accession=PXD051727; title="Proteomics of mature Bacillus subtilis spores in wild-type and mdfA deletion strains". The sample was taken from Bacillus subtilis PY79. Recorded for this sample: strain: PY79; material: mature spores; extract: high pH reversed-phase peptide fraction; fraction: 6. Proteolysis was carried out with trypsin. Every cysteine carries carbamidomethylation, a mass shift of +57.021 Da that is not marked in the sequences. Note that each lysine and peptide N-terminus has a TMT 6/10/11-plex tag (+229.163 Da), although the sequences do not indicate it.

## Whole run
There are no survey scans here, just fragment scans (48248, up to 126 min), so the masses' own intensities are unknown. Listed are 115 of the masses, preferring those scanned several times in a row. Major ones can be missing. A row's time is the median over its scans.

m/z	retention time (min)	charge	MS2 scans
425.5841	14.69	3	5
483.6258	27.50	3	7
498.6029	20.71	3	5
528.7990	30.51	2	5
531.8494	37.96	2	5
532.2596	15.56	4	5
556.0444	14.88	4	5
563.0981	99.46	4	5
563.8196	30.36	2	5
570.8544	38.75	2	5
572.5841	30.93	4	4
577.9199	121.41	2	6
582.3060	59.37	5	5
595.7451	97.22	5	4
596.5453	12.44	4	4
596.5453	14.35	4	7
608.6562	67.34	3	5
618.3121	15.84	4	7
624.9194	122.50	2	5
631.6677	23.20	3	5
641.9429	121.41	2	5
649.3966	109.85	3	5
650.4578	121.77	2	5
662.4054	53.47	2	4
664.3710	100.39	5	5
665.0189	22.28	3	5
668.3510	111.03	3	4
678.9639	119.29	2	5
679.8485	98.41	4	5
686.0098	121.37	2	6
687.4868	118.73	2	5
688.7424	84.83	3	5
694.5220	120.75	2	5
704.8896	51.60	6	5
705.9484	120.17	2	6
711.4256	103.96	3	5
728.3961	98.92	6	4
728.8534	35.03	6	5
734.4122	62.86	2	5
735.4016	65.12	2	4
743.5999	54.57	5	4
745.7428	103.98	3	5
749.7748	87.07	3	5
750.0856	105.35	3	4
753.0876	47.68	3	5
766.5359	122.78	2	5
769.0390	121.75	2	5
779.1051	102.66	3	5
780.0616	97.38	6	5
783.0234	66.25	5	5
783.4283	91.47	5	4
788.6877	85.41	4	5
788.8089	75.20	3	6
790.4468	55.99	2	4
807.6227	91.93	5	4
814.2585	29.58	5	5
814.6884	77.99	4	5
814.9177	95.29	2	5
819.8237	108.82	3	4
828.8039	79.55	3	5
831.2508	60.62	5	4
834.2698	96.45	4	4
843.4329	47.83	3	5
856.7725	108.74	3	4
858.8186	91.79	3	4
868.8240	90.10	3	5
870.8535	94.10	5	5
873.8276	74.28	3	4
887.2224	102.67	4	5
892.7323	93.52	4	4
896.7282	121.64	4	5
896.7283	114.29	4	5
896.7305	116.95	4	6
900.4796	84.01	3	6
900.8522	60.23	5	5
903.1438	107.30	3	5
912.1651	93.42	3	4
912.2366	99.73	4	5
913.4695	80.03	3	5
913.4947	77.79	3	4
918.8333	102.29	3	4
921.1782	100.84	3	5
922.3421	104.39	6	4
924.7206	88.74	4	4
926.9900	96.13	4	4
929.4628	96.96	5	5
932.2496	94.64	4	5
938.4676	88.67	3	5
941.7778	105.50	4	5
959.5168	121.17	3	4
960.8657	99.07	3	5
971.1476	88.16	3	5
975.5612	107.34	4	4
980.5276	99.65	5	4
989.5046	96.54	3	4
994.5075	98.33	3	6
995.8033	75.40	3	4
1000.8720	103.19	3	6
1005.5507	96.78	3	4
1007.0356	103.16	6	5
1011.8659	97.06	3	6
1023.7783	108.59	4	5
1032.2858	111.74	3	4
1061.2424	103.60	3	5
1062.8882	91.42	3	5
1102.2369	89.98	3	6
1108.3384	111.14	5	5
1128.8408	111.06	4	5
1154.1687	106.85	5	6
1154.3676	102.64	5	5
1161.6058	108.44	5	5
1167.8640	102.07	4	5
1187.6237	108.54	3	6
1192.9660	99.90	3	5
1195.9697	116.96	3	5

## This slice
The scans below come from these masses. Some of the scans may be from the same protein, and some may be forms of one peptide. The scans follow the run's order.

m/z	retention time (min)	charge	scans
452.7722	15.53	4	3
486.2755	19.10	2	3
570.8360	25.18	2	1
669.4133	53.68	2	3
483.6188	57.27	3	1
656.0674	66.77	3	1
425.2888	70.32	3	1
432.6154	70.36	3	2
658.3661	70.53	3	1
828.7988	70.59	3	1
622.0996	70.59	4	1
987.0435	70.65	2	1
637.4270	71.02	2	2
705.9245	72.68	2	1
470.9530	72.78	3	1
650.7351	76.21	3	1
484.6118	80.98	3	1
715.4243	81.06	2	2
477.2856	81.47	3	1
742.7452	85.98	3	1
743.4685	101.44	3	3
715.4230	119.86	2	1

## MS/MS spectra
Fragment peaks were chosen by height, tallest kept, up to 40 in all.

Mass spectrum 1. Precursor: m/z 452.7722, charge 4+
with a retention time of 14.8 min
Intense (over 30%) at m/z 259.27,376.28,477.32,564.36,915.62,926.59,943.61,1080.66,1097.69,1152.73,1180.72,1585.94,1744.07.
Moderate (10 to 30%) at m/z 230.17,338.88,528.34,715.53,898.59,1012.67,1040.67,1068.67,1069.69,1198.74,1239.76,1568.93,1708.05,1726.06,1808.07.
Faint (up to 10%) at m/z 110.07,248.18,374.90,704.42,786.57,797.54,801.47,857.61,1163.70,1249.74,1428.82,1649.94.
What each peak is: 376.28 [y1], 477.32 [y2], 564.36 [y3], 943.61 [b4], 1040.67 [b5], 1097.69 [b6], 704.42 [y5-64], 801.47 [y6-64], 797.54 [b3-17], 926.59 [b4-17], 1080.66 [b6-17], 1180.72 [b7-64], 715.53 [a2], 786.57 [a3], 915.62 [a4], 1012.67 [a5], 1069.69 [a6], 1808.07 [precursor], 230.17 [whole tag]
Proposed sequence: RKAEPGM(ox)STK (confidence 99%)
Source protein: Methionine aminopeptidase 2 (mapB, O34484)

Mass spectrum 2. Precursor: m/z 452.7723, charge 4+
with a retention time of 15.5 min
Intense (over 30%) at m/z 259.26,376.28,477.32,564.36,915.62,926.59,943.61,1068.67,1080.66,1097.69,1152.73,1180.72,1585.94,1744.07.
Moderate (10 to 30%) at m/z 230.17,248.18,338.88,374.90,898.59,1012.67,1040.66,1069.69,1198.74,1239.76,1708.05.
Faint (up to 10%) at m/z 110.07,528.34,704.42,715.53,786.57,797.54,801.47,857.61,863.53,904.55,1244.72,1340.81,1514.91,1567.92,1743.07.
Same precursor as scan 1. Recurring here: that scan's b4, b5, b6, y1, y2 and y3.
What each peak is: 376.28 [y1], 477.32 [y2], 564.36 [y3], 943.61 [b4], 1040.66 [b5], 1097.69 [b6], 1244.72 [b7], 704.42 [y5-64], 801.47 [y6-64], 797.54 [b3-17], 926.59 [b4-17], 1080.66 [b6-17], 1180.72 [b7-64], 715.53 [a2], 786.57 [a3], 915.62 [a4], 1012.67 [a5], 1069.69 [a6], 230.17 [whole tag]
Proposed sequence: RKAEPGM(ox)STK (confidence 99%)
Source protein: Methionine aminopeptidase 2 (mapB, O34484)

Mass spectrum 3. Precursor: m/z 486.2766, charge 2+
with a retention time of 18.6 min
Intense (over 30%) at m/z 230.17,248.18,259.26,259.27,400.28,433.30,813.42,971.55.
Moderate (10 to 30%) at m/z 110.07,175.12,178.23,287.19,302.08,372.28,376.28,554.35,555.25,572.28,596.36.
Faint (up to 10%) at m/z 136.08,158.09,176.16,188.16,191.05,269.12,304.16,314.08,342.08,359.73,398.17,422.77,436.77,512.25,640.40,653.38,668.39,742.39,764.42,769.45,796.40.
What each peak is: 175.12 [y1], 304.16 [y2], 572.28 [y5], 287.19 [b1], 400.28 [b2], 554.35 [b4], 668.39 [b5], 158.09 [y1-17], 555.25 [y5-17], 372.28 [a2], 640.40 [a5], 971.55 [precursor], 269.12 [internal PGN], 398.17 [internal PGNE], 230.17 [whole tag]
Proposed sequence: GIPGNER (confidence 99%)
Source protein: Putative aminopeptidase YsdC (ysdC, P94521)

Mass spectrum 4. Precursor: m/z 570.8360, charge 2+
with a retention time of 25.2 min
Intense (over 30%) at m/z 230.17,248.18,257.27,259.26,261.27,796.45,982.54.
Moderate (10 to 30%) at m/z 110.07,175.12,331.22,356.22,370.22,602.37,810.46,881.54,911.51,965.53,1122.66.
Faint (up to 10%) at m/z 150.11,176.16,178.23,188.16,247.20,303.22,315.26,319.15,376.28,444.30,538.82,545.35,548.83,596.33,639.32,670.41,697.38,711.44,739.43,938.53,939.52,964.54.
What each peak is: 175.12 [y1], 596.33 [y6], 697.38 [y7], 810.46 [y8], 331.22 [b1], 444.30 [b2], 545.35 [b3], 602.37 [b4], 739.43 [b5], 370.22 [b5^2], 796.45 [b6], 303.22 [a1], 711.44 [a5], 110.07 [imm(H)], 230.17 [whole tag]
Proposed sequence: TLTGHGIGR (confidence 99%)
Source protein: Methionine aminopeptidase 2 (mapB, O34484)

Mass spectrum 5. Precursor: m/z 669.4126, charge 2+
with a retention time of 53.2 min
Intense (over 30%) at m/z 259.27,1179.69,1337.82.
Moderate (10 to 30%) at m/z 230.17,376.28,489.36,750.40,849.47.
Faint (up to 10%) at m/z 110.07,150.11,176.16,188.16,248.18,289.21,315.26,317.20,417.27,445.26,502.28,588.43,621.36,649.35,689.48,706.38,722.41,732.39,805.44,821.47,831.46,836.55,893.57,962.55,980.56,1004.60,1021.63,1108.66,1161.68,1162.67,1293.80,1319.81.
What each peak is: 376.28 [y1], 489.36 [y2], 588.43 [y3], 689.48 [y4], 836.55 [y5], 893.57 [y6], 1021.63 [y7], 317.20 [b1], 445.26 [b2], 502.28 [b3], 649.35 [b4], 750.40 [b5], 849.47 [b6], 962.55 [b7], 1004.60 [y7-17], 732.39 [b5-18], 831.46 [b6-18], 289.21 [a1], 417.27 [a2], 621.36 [a4], 722.41 [a5], 821.47 [a6], 1337.82 [precursor], 230.17 [whole tag]
Proposed sequence: SQGFTVIK (confidence 99%)
Source protein: Methionine aminopeptidase 2 (mapB, O34484)

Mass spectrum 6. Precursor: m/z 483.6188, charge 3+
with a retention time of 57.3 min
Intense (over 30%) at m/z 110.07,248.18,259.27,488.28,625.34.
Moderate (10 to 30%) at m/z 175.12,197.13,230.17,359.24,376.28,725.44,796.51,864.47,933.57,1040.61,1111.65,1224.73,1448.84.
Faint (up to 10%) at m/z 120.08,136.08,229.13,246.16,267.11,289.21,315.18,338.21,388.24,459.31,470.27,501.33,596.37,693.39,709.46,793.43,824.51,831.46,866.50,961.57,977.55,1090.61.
What each peak is: 175.12 [y1], 246.16 [y2], 359.24 [y3], 488.28 [y4], 625.34 [y5], 793.43 [y7], 864.47 [y8], 977.55 [y9], 725.44 [b5], 824.51 [b6], 961.57 [b7], 1090.61 [b8], 229.13 [y2-17], 470.27 [y4-18], 796.51 [a6], 933.57 [a7], 1448.84 [precursor], 110.07 [imm(H)], 230.17 [whole tag]
Proposed sequence: ELLAS(-h2o)VHEIAR (confidence 85%); alternatively something else (confidence 15%)
Source protein: Agmatinase (speB, P70999)

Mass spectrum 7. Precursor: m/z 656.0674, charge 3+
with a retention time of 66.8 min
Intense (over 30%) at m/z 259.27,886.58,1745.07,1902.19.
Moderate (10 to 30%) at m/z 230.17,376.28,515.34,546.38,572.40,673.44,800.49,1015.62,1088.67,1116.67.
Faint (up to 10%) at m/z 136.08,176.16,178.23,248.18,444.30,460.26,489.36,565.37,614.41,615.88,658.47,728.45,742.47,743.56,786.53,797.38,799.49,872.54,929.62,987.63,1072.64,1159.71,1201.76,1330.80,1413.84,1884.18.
What each peak is: 376.28 [y1], 489.36 [y2], 658.47 [b2], 886.58 [b4], 1015.62 [b5], 1116.67 [b6], 1330.80 [b8], 572.40 [y3-64], 673.44 [y4-64], 786.53 [y5-64], 1413.84 [b9-64], 743.56 [a3], 987.63 [a5], 1088.67 [a6], 230.17 [whole tag]
Proposed sequence: AKLDETLTM(ox)LK (confidence 99%)
Source protein: Putative aminopeptidase YsdC (ysdC, P94521)
Probably mixed in: TIAVQGVGNVAYNLCR (3+), giving 515.34 [b3], 614.41 [b4], 742.47 [b5], 799.49 [b6]

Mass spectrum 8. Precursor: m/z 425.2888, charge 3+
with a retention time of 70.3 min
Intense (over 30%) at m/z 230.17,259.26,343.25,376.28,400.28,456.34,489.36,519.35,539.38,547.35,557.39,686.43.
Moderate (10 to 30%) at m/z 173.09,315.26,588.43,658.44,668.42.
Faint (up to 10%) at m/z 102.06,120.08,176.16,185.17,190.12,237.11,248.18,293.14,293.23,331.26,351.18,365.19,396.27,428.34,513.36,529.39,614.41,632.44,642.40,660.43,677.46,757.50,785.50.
What each peak is: 376.28 [y1], 489.36 [y2], 588.43 [y3], 343.25 [b1], 456.34 [b2], 557.39 [b3], 686.43 [b4], 785.50 [b5], 539.38 [b3-18], 668.42 [b4-18], 315.26 [a1], 428.34 [a2], 529.39 [a3], 658.44 [a4], 757.50 [a5], 102.06 [imm(E)], 230.17 [whole tag]
Proposed sequence: LITEVIK (confidence 99%)
Source protein: Putative aminopeptidase YsdC (ysdC, P94521)

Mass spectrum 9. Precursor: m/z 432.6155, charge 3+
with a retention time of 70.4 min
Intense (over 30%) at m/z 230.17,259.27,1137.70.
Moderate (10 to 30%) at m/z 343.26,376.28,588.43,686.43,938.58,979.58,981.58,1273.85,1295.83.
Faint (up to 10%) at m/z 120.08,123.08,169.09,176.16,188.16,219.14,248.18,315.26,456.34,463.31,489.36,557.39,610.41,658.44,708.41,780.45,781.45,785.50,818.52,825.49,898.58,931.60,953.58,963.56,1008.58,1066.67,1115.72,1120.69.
Relative to scan 8, the neutral mass is about 21.98 Da heavier. Shared peaks include that scan's b1, b2, b3, y1, y2 and y3. Moved by the same mass: that scan's b4 to 708.41.
What each peak is: 376.28 [y1], 489.36 [y2], 588.43 [y3], 953.58 [y6], 343.26 [b1], 456.34 [b2], 557.39 [b3], 708.41 [b4], 315.26 [a1], 1295.83 [precursor], 230.17 [whole tag]
Proposed sequence: LITEVIK with a sodium ion in place of a proton (+21.982 Da) (unlocalised) (confidence 90%)
Source protein: Putative aminopeptidase YsdC (ysdC, P94521)

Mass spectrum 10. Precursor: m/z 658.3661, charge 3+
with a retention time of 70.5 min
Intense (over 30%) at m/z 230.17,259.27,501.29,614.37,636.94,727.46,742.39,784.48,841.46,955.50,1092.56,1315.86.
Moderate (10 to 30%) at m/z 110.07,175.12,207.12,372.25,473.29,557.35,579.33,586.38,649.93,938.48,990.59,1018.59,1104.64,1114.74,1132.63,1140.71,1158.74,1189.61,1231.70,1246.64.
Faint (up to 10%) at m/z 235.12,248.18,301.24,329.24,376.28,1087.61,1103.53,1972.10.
What each peak is: 175.12 [y1], 579.33 [y5], 742.39 [y6], 841.46 [y7], 955.50 [y8], 1092.56 [y9], 1189.61 [y10], 1246.64 [y11], 372.25 [b2], 501.29 [b3], 614.37 [b4], 727.46 [b5], 784.48 [b6], 1018.59 [b8], 1132.63 [b9], 1231.70 [b10], 938.48 [y8-17], 473.29 [a3], 586.38 [a4], 990.59 [a8], 1104.64 [a9], 207.12 [internal PH-28], 235.12 [internal PH], 110.07 [imm(H)], 230.17 [whole tag]
Proposed sequence: AAELIGPHNVYSFGIR (confidence 99%)
Source protein: Agmatinase (speB, P70999)

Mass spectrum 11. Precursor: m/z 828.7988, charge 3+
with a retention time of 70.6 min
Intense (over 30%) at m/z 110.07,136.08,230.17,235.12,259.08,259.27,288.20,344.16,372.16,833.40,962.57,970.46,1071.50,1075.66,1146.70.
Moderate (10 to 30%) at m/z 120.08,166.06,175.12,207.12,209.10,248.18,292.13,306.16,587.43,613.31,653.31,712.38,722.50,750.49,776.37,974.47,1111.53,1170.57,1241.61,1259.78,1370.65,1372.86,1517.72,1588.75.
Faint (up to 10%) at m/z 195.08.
What each peak is: 175.12 [y1], 288.20 [y2], 712.38 [y6], 974.47 [y8], 1111.53 [y9], 587.43 [b1], 750.49 [b2], 962.57 [b4], 1075.66 [b5], 1146.70 [b6], 1259.78 [b7], 1372.86 [b8], 722.50 [a2], 209.10 [internal AH], 110.07 [imm(H)], 120.08 [imm(F)], 136.08 [imm(Y)], 230.17 [whole tag]
Proposed sequence: KYPDLAIIHFDAHTDLR selected as M+1 (confidence 99%)
Source protein: Agmatinase (speB, P70999)

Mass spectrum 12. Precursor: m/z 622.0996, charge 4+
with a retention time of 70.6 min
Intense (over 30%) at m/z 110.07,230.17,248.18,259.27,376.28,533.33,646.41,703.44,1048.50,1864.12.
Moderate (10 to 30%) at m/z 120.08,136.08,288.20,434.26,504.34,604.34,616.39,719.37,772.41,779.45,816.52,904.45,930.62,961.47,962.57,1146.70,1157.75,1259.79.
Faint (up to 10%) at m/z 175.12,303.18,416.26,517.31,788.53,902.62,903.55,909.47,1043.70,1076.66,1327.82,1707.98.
What each peak is: 175.12 [y1], 288.20 [y2], 962.57 [b4], 1146.70 [b6], 1259.79 [b7], 110.07 [imm(H)], 120.08 [imm(F)], 136.08 [imm(Y)], 230.17 [whole tag]
Proposed sequence: KYPDLAIIHFDAHTDLR selected as M+2 (confidence 45%); alternatively something else (confidence 55%)
Source protein: Agmatinase (speB, P70999), if the peptide is right

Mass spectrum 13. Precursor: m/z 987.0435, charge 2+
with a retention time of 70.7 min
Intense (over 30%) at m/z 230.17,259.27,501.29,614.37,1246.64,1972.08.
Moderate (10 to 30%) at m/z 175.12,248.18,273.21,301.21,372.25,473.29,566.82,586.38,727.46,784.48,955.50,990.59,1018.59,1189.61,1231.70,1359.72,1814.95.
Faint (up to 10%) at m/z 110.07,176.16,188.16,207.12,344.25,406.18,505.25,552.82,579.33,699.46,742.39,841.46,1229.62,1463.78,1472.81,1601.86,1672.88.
The same neutral mass as scan 10, in a different charge state and at about the same time. The peaks in common include that scan's b10, y1, y5, y6, y7, y8, y10 and y11.
What each peak is: 175.12 [y1], 579.33 [y5], 742.39 [y6], 841.46 [y7], 955.50 [y8], 1189.61 [y10], 1246.64 [y11], 1359.72 [y12], 1472.81 [y13], 1601.86 [y14], 1672.88 [y15], 301.21 [b1], 372.25 [b2], 501.29 [b3], 614.37 [b4], 727.46 [b5], 784.48 [b6], 1018.59 [b8], 566.82 [b9^2], 1231.70 [b10], 1229.62 [y11-17], 1463.78 [b12-18], 273.21 [a1], 344.25 [a2], 473.29 [a3], 586.38 [a4], 699.46 [a5], 990.59 [a8], 406.18 [internal GPHN], 110.07 [imm(H)], 230.17 [whole tag]
Proposed sequence: AAELIGPHNVYSFGIR (confidence 99%)
Source protein: Agmatinase (speB, P70999)

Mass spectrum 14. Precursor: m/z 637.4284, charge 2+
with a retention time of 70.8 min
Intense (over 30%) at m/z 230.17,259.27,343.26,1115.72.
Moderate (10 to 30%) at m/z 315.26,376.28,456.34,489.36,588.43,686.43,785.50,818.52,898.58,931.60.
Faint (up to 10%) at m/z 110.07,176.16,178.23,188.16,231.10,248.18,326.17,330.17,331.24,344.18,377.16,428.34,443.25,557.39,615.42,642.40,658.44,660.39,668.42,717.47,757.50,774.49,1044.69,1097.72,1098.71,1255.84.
Same neutral mass as scan 8, in a different charge state and at about the same time. Recurring here: scan 8's b1, b2, b3, b4, b5, y1, y2 and y3.
What each peak is: 376.28 [y1], 489.36 [y2], 588.43 [y3], 717.47 [y4], 818.52 [y5], 931.60 [y6], 343.26 [b1], 456.34 [b2], 557.39 [b3], 686.43 [b4], 785.50 [b5], 898.58 [b6], 668.42 [b4-18], 315.26 [a1], 428.34 [a2], 658.44 [a4], 757.50 [a5], 231.10 [internal TE], 326.17 [internal ITE-18], 330.17 [internal TEV], 344.18 [internal ITE], 443.25 [internal ITEV], 230.17 [whole tag]
Proposed sequence: LITEVIK (confidence 99%)
Source protein: Putative aminopeptidase YsdC (ysdC, P94521)

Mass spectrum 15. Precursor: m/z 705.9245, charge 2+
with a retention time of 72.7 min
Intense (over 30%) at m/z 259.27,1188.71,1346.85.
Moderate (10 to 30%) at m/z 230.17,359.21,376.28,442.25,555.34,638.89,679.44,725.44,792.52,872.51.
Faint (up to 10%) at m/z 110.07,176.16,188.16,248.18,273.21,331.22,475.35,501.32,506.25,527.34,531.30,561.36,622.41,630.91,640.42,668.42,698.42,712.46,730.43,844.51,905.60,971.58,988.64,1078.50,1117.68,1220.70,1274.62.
What each peak is: 376.28 [y1], 475.35 [y2], 622.41 [y3], 679.44 [y4], 792.52 [y5], 905.60 [y6], 359.21 [b1], 506.25 [b2], 988.64 [y7-64], 442.25 [b2-64], 555.34 [b3-64], 668.42 [b4-64], 725.44 [b5-64], 872.51 [b6-64], 971.58 [b7-64], 331.22 [a1], 230.17 [whole tag]
Proposed sequence: EM(ox)LLGFVK (confidence 99%)
Source protein: Agmatinase (speB, P70999)
Probably mixed in: ITGQTIPVSGAYFNYTR (3+), giving 501.32 [b3], 730.43 [b5], 1078.50 [y9], 1274.62 [y11]

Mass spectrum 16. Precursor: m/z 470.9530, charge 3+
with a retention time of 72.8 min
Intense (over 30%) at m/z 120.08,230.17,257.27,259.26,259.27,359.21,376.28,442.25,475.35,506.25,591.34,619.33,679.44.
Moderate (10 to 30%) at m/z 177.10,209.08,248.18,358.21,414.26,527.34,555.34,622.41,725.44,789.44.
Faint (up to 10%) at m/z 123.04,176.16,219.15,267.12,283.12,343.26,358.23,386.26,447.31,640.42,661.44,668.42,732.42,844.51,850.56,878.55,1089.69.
The same neutral mass as scan 15, at another charge and at about the same time. Recurring here: scan 15's b1, b2, y1, y2, y3 and y4.
What each peak is: 376.28 [y1], 475.35 [y2], 622.41 [y3], 679.44 [y4], 359.21 [b1], 506.25 [b2], 619.33 [b3], 732.42 [b4], 789.44 [b5], 442.25 [b2-64], 555.34 [b3-64], 668.42 [b4-64], 725.44 [b5-64], 591.34 [a3], 120.08 [imm(F)], 230.17 [whole tag]
Proposed sequence: EM(ox)LLGFVK (confidence 99%)
Source protein: Agmatinase (speB, P70999)

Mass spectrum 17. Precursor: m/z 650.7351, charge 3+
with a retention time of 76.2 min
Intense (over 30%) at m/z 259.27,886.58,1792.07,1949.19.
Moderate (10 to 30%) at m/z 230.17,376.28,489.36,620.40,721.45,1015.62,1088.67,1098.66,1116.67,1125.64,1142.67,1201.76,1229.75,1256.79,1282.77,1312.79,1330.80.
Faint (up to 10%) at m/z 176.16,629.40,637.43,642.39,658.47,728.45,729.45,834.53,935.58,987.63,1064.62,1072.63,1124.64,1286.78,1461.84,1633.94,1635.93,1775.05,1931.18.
Relative to scan 7, the neutral mass is about 16.00 Da lighter. Shared peaks include scan 7's b2, b4, b5, b6, b8, y1 and y2.
What each peak is: 376.28 [y1], 489.36 [y2], 620.40 [y3], 721.45 [y4], 834.53 [y5], 935.58 [y6], 1064.62 [y7], 658.47 [b2], 886.58 [b4], 1015.62 [b5], 1116.67 [b6], 1229.75 [b7], 1330.80 [b8], 1461.84 [b9], 1098.66 [b6-18], 1312.79 [b8-18], 987.63 [a5], 1088.67 [a6], 1201.76 [a7], 230.17 [whole tag]
Proposed sequence: AKLDETLTMLK (confidence 99%)
Source protein: Putative aminopeptidase YsdC (ysdC, P94521)

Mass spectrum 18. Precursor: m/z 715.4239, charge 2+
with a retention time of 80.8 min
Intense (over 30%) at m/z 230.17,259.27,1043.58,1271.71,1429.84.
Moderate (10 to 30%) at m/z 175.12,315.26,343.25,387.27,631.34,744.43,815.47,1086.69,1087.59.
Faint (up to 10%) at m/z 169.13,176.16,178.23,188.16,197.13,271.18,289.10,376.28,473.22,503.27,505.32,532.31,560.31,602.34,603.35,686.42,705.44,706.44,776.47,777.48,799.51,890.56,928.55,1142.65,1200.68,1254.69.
What each peak is: 175.12 [y1], 387.27 [y3], 686.42 [y6], 799.51 [y7], 1087.59 [y10], 343.25 [b1], 560.31 [b3], 631.34 [b4], 744.43 [b5], 815.47 [b6], 928.55 [b7], 1043.58 [b8], 1142.65 [b9], 271.18 [y2-17], 315.26 [a1], 532.31 [a3], 603.35 [a4], 1429.84 [precursor], 289.10 [internal GCA], 230.17 [whole tag]
Proposed sequence: IGCAIAIDVLR (confidence 99%)
Source protein: Putative aminopeptidase YsdC (ysdC, P94521)

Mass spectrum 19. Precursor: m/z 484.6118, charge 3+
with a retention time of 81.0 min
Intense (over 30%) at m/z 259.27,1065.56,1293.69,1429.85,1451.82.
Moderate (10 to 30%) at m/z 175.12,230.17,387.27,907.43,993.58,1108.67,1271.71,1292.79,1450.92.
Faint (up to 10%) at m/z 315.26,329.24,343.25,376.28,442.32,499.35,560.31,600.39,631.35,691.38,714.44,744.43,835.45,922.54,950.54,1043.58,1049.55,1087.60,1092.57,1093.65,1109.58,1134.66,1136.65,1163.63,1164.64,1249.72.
Against scan 18, the neutral mass is about 21.98 Da heavier. The peaks in common include scan 18's b1, b3, b4, b5, y1 and y3. Shifted by that mass: that scan's b8 to 1065.56, b9 to 1164.64, y10 to 1109.58.
What each peak is: 175.12 [y1], 387.27 [y3], 1109.58 [y10], 343.25 [b1], 560.31 [b3], 631.35 [b4], 744.43 [b5], 1065.56 [b8], 1164.64 [b9], 691.38 [y6-17], 315.26 [a1], 1451.82 [precursor], 230.17 [whole tag]
Proposed sequence: IGCAIAIDVLR plus a sodium ion in place of a proton (+21.982 Da), site not determined (confidence 90%)
Source protein: Putative aminopeptidase YsdC (ysdC, P94521)

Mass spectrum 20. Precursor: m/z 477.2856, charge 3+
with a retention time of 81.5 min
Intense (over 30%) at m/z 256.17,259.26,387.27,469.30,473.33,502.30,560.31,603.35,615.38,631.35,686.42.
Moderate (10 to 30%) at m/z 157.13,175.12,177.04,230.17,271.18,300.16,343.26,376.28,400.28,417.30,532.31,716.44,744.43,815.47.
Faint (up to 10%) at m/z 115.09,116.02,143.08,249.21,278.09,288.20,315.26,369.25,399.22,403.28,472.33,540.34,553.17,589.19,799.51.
Same neutral mass as scan 18, in a different charge state. Recurring here: that scan's b3, b4, b5, b6, y1, y3, y6 and y7.
What each peak is: 175.12 [y1], 288.20 [y2], 387.27 [y3], 502.30 [y4], 615.38 [y5], 686.42 [y6], 799.51 [y7], 343.26 [b1], 400.28 [b2], 560.31 [b3], 631.35 [b4], 744.43 [b5], 815.47 [b6], 271.18 [y2-17], 315.26 [a1], 532.31 [a3], 603.35 [a4], 716.44 [a5], 256.17 [internal AIA], 300.16 [internal AID], 369.25 [internal AIAI], 399.22 [internal AIDV], 230.17 [whole tag]
Proposed sequence: IGCAIAIDVLR (confidence 99%)
Source protein: Putative aminopeptidase YsdC (ysdC, P94521)

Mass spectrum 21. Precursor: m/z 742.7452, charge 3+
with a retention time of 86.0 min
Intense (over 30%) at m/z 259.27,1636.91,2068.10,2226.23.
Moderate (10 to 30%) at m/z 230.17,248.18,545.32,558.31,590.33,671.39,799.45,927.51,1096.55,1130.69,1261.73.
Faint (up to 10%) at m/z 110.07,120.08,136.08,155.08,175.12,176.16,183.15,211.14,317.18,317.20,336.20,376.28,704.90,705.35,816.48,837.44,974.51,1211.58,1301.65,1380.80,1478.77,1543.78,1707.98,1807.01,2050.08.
What each peak is: 175.12 [y1], 590.33 [y6], 705.35 [y7], 1096.55 [y10], 1211.58 [y11], 317.20 [b1], 545.32 [b3], 1130.69 [b6], 1261.73 [b7], 704.90 [b8^2], 1636.91 [b10], 1807.01 [b12], 2226.23 [precursor], 120.08 [imm(F)], 230.17 [whole tag]
Proposed sequence: SVEIKDMFIDIGASSR (confidence 99%)
Source protein: Putative aminopeptidase YsdC (ysdC, P94521)

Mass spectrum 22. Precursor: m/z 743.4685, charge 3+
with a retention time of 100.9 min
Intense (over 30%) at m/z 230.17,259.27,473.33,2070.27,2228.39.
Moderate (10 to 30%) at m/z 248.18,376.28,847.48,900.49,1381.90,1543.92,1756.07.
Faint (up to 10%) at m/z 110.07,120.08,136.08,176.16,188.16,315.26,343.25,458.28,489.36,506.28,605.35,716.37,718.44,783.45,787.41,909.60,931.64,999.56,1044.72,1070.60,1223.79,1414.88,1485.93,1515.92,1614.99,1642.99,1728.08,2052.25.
What each peak is: 376.28 [y1], 473.33 [y2], 506.28 [b2], 605.35 [b3], 718.44 [b4], 847.48 [b5], 1414.88 [b8], 1543.92 [b9], 1642.99 [b10], 1756.07 [b11], 1515.92 [a9], 1614.99 [a10], 1728.08 [a11], 2228.39 [precursor], 909.60 [internal PLKEVL], 120.08 [imm(F)], 230.17 [whole tag]
Proposed sequence: FEVLEPLKEVLPK (confidence 99%)
Source protein: Agmatinase (speB, P70999)
Probably mixed in: LDEEALVAILTKPK (3+), giving 458.28 [b2], 716.37 [b4], 787.41 [b5], 900.49 [b6], 931.64 [y4], 999.56 [b7], 1044.72 [y5], 1070.60 [b8]

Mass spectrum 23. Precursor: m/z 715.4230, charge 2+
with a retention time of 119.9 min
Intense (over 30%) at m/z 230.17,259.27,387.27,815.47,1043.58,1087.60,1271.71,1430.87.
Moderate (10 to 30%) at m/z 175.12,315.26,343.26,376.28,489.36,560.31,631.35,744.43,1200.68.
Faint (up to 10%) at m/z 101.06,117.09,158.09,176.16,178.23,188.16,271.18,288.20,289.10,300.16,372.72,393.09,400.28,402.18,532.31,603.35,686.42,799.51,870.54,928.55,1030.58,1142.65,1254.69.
The same precursor as scan 18, but 39 min later. Shared peaks include that scan's b7, b8, b9, y1, y3, y6, y7 and y10.
What each peak is: 175.12 [y1], 288.20 [y2], 387.27 [y3], 686.42 [y6], 799.51 [y7], 870.54 [y8], 1030.58 [y9], 1087.60 [y10], 343.26 [b1], 400.28 [b2], 560.31 [b3], 631.35 [b4], 744.43 [b5], 815.47 [b6], 928.55 [b7], 1043.58 [b8], 1142.65 [b9], 158.09 [y1-17], 271.18 [y2-17], 315.26 [a1], 532.31 [a3], 603.35 [a4], 289.10 [internal GCA], 300.16 [internal AID], 402.18 [internal GCAI], 230.17 [whole tag]
Proposed sequence: IGCAIAIDVLR (confidence 99%)
Source protein: Putative aminopeptidase YsdC (ysdC, P94521)

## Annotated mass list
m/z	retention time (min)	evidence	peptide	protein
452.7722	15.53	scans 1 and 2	RKAEPGM(ox)STK	mapB
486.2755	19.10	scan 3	GIPGNER	ysdC
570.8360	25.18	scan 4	TLTGHGIGR	mapB
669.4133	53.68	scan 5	SQGFTVIK	mapB
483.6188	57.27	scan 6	ELLAS(-h2o)VHEIAR	speB
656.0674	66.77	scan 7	AKLDETLTM(ox)LK	ysdC
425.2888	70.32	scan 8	LITEVIK	ysdC
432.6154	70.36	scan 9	LITEVIK plus a sodium ion in place of a proton (+21.982 Da), site not determined	ysdC
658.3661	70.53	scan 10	AAELIGPHNVYSFGIR	speB
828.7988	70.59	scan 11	KYPDLAIIHFDAHTDLR selected as M+1	speB
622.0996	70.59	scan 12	KYPDLAIIHFDAHTDLR selected as M+2 (only a guess)	speB, if the peptide is right
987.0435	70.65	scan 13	AAELIGPHNVYSFGIR	speB
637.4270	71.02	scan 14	LITEVIK	ysdC
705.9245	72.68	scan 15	EM(ox)LLGFVK	speB
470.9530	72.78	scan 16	EM(ox)LLGFVK	speB
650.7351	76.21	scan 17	AKLDETLTMLK	ysdC
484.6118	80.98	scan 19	IGCAIAIDVLR plus a sodium ion in place of a proton (+21.982 Da), site not determined	ysdC
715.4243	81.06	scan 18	IGCAIAIDVLR	ysdC
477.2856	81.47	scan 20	IGCAIAIDVLR	ysdC
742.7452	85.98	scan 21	SVEIKDMFIDIGASSR	ysdC
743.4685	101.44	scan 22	FEVLEPLKEVLPK	speB
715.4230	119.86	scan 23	IGCAIAIDVLR	ysdC

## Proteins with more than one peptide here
- Scans 1, 2, 4 and 5: 3 peptides of Methionine aminopeptidase 2 (mapB, O34484). These scans cover residues 28-37 and 156-172 of its 249 residues.
- Scans 3, 7, 8, 9, 14, 17, 18, 19, 20, 21 and 23: 5 peptides of Putative aminopeptidase YsdC (ysdC, P94521). These scans cover residues 2-12, 19-25, 132-147, 185-195 and 342-348 of its 361 residues.
- Scans 6, 10, 11, 13, 15, 16 and 22: 5 peptides of Agmatinase (speB, P70999). These scans cover residues 125-141, 158-173, 193-205, 240-250 and 283-290 of its 290 residues. Scan 12 may belong here too.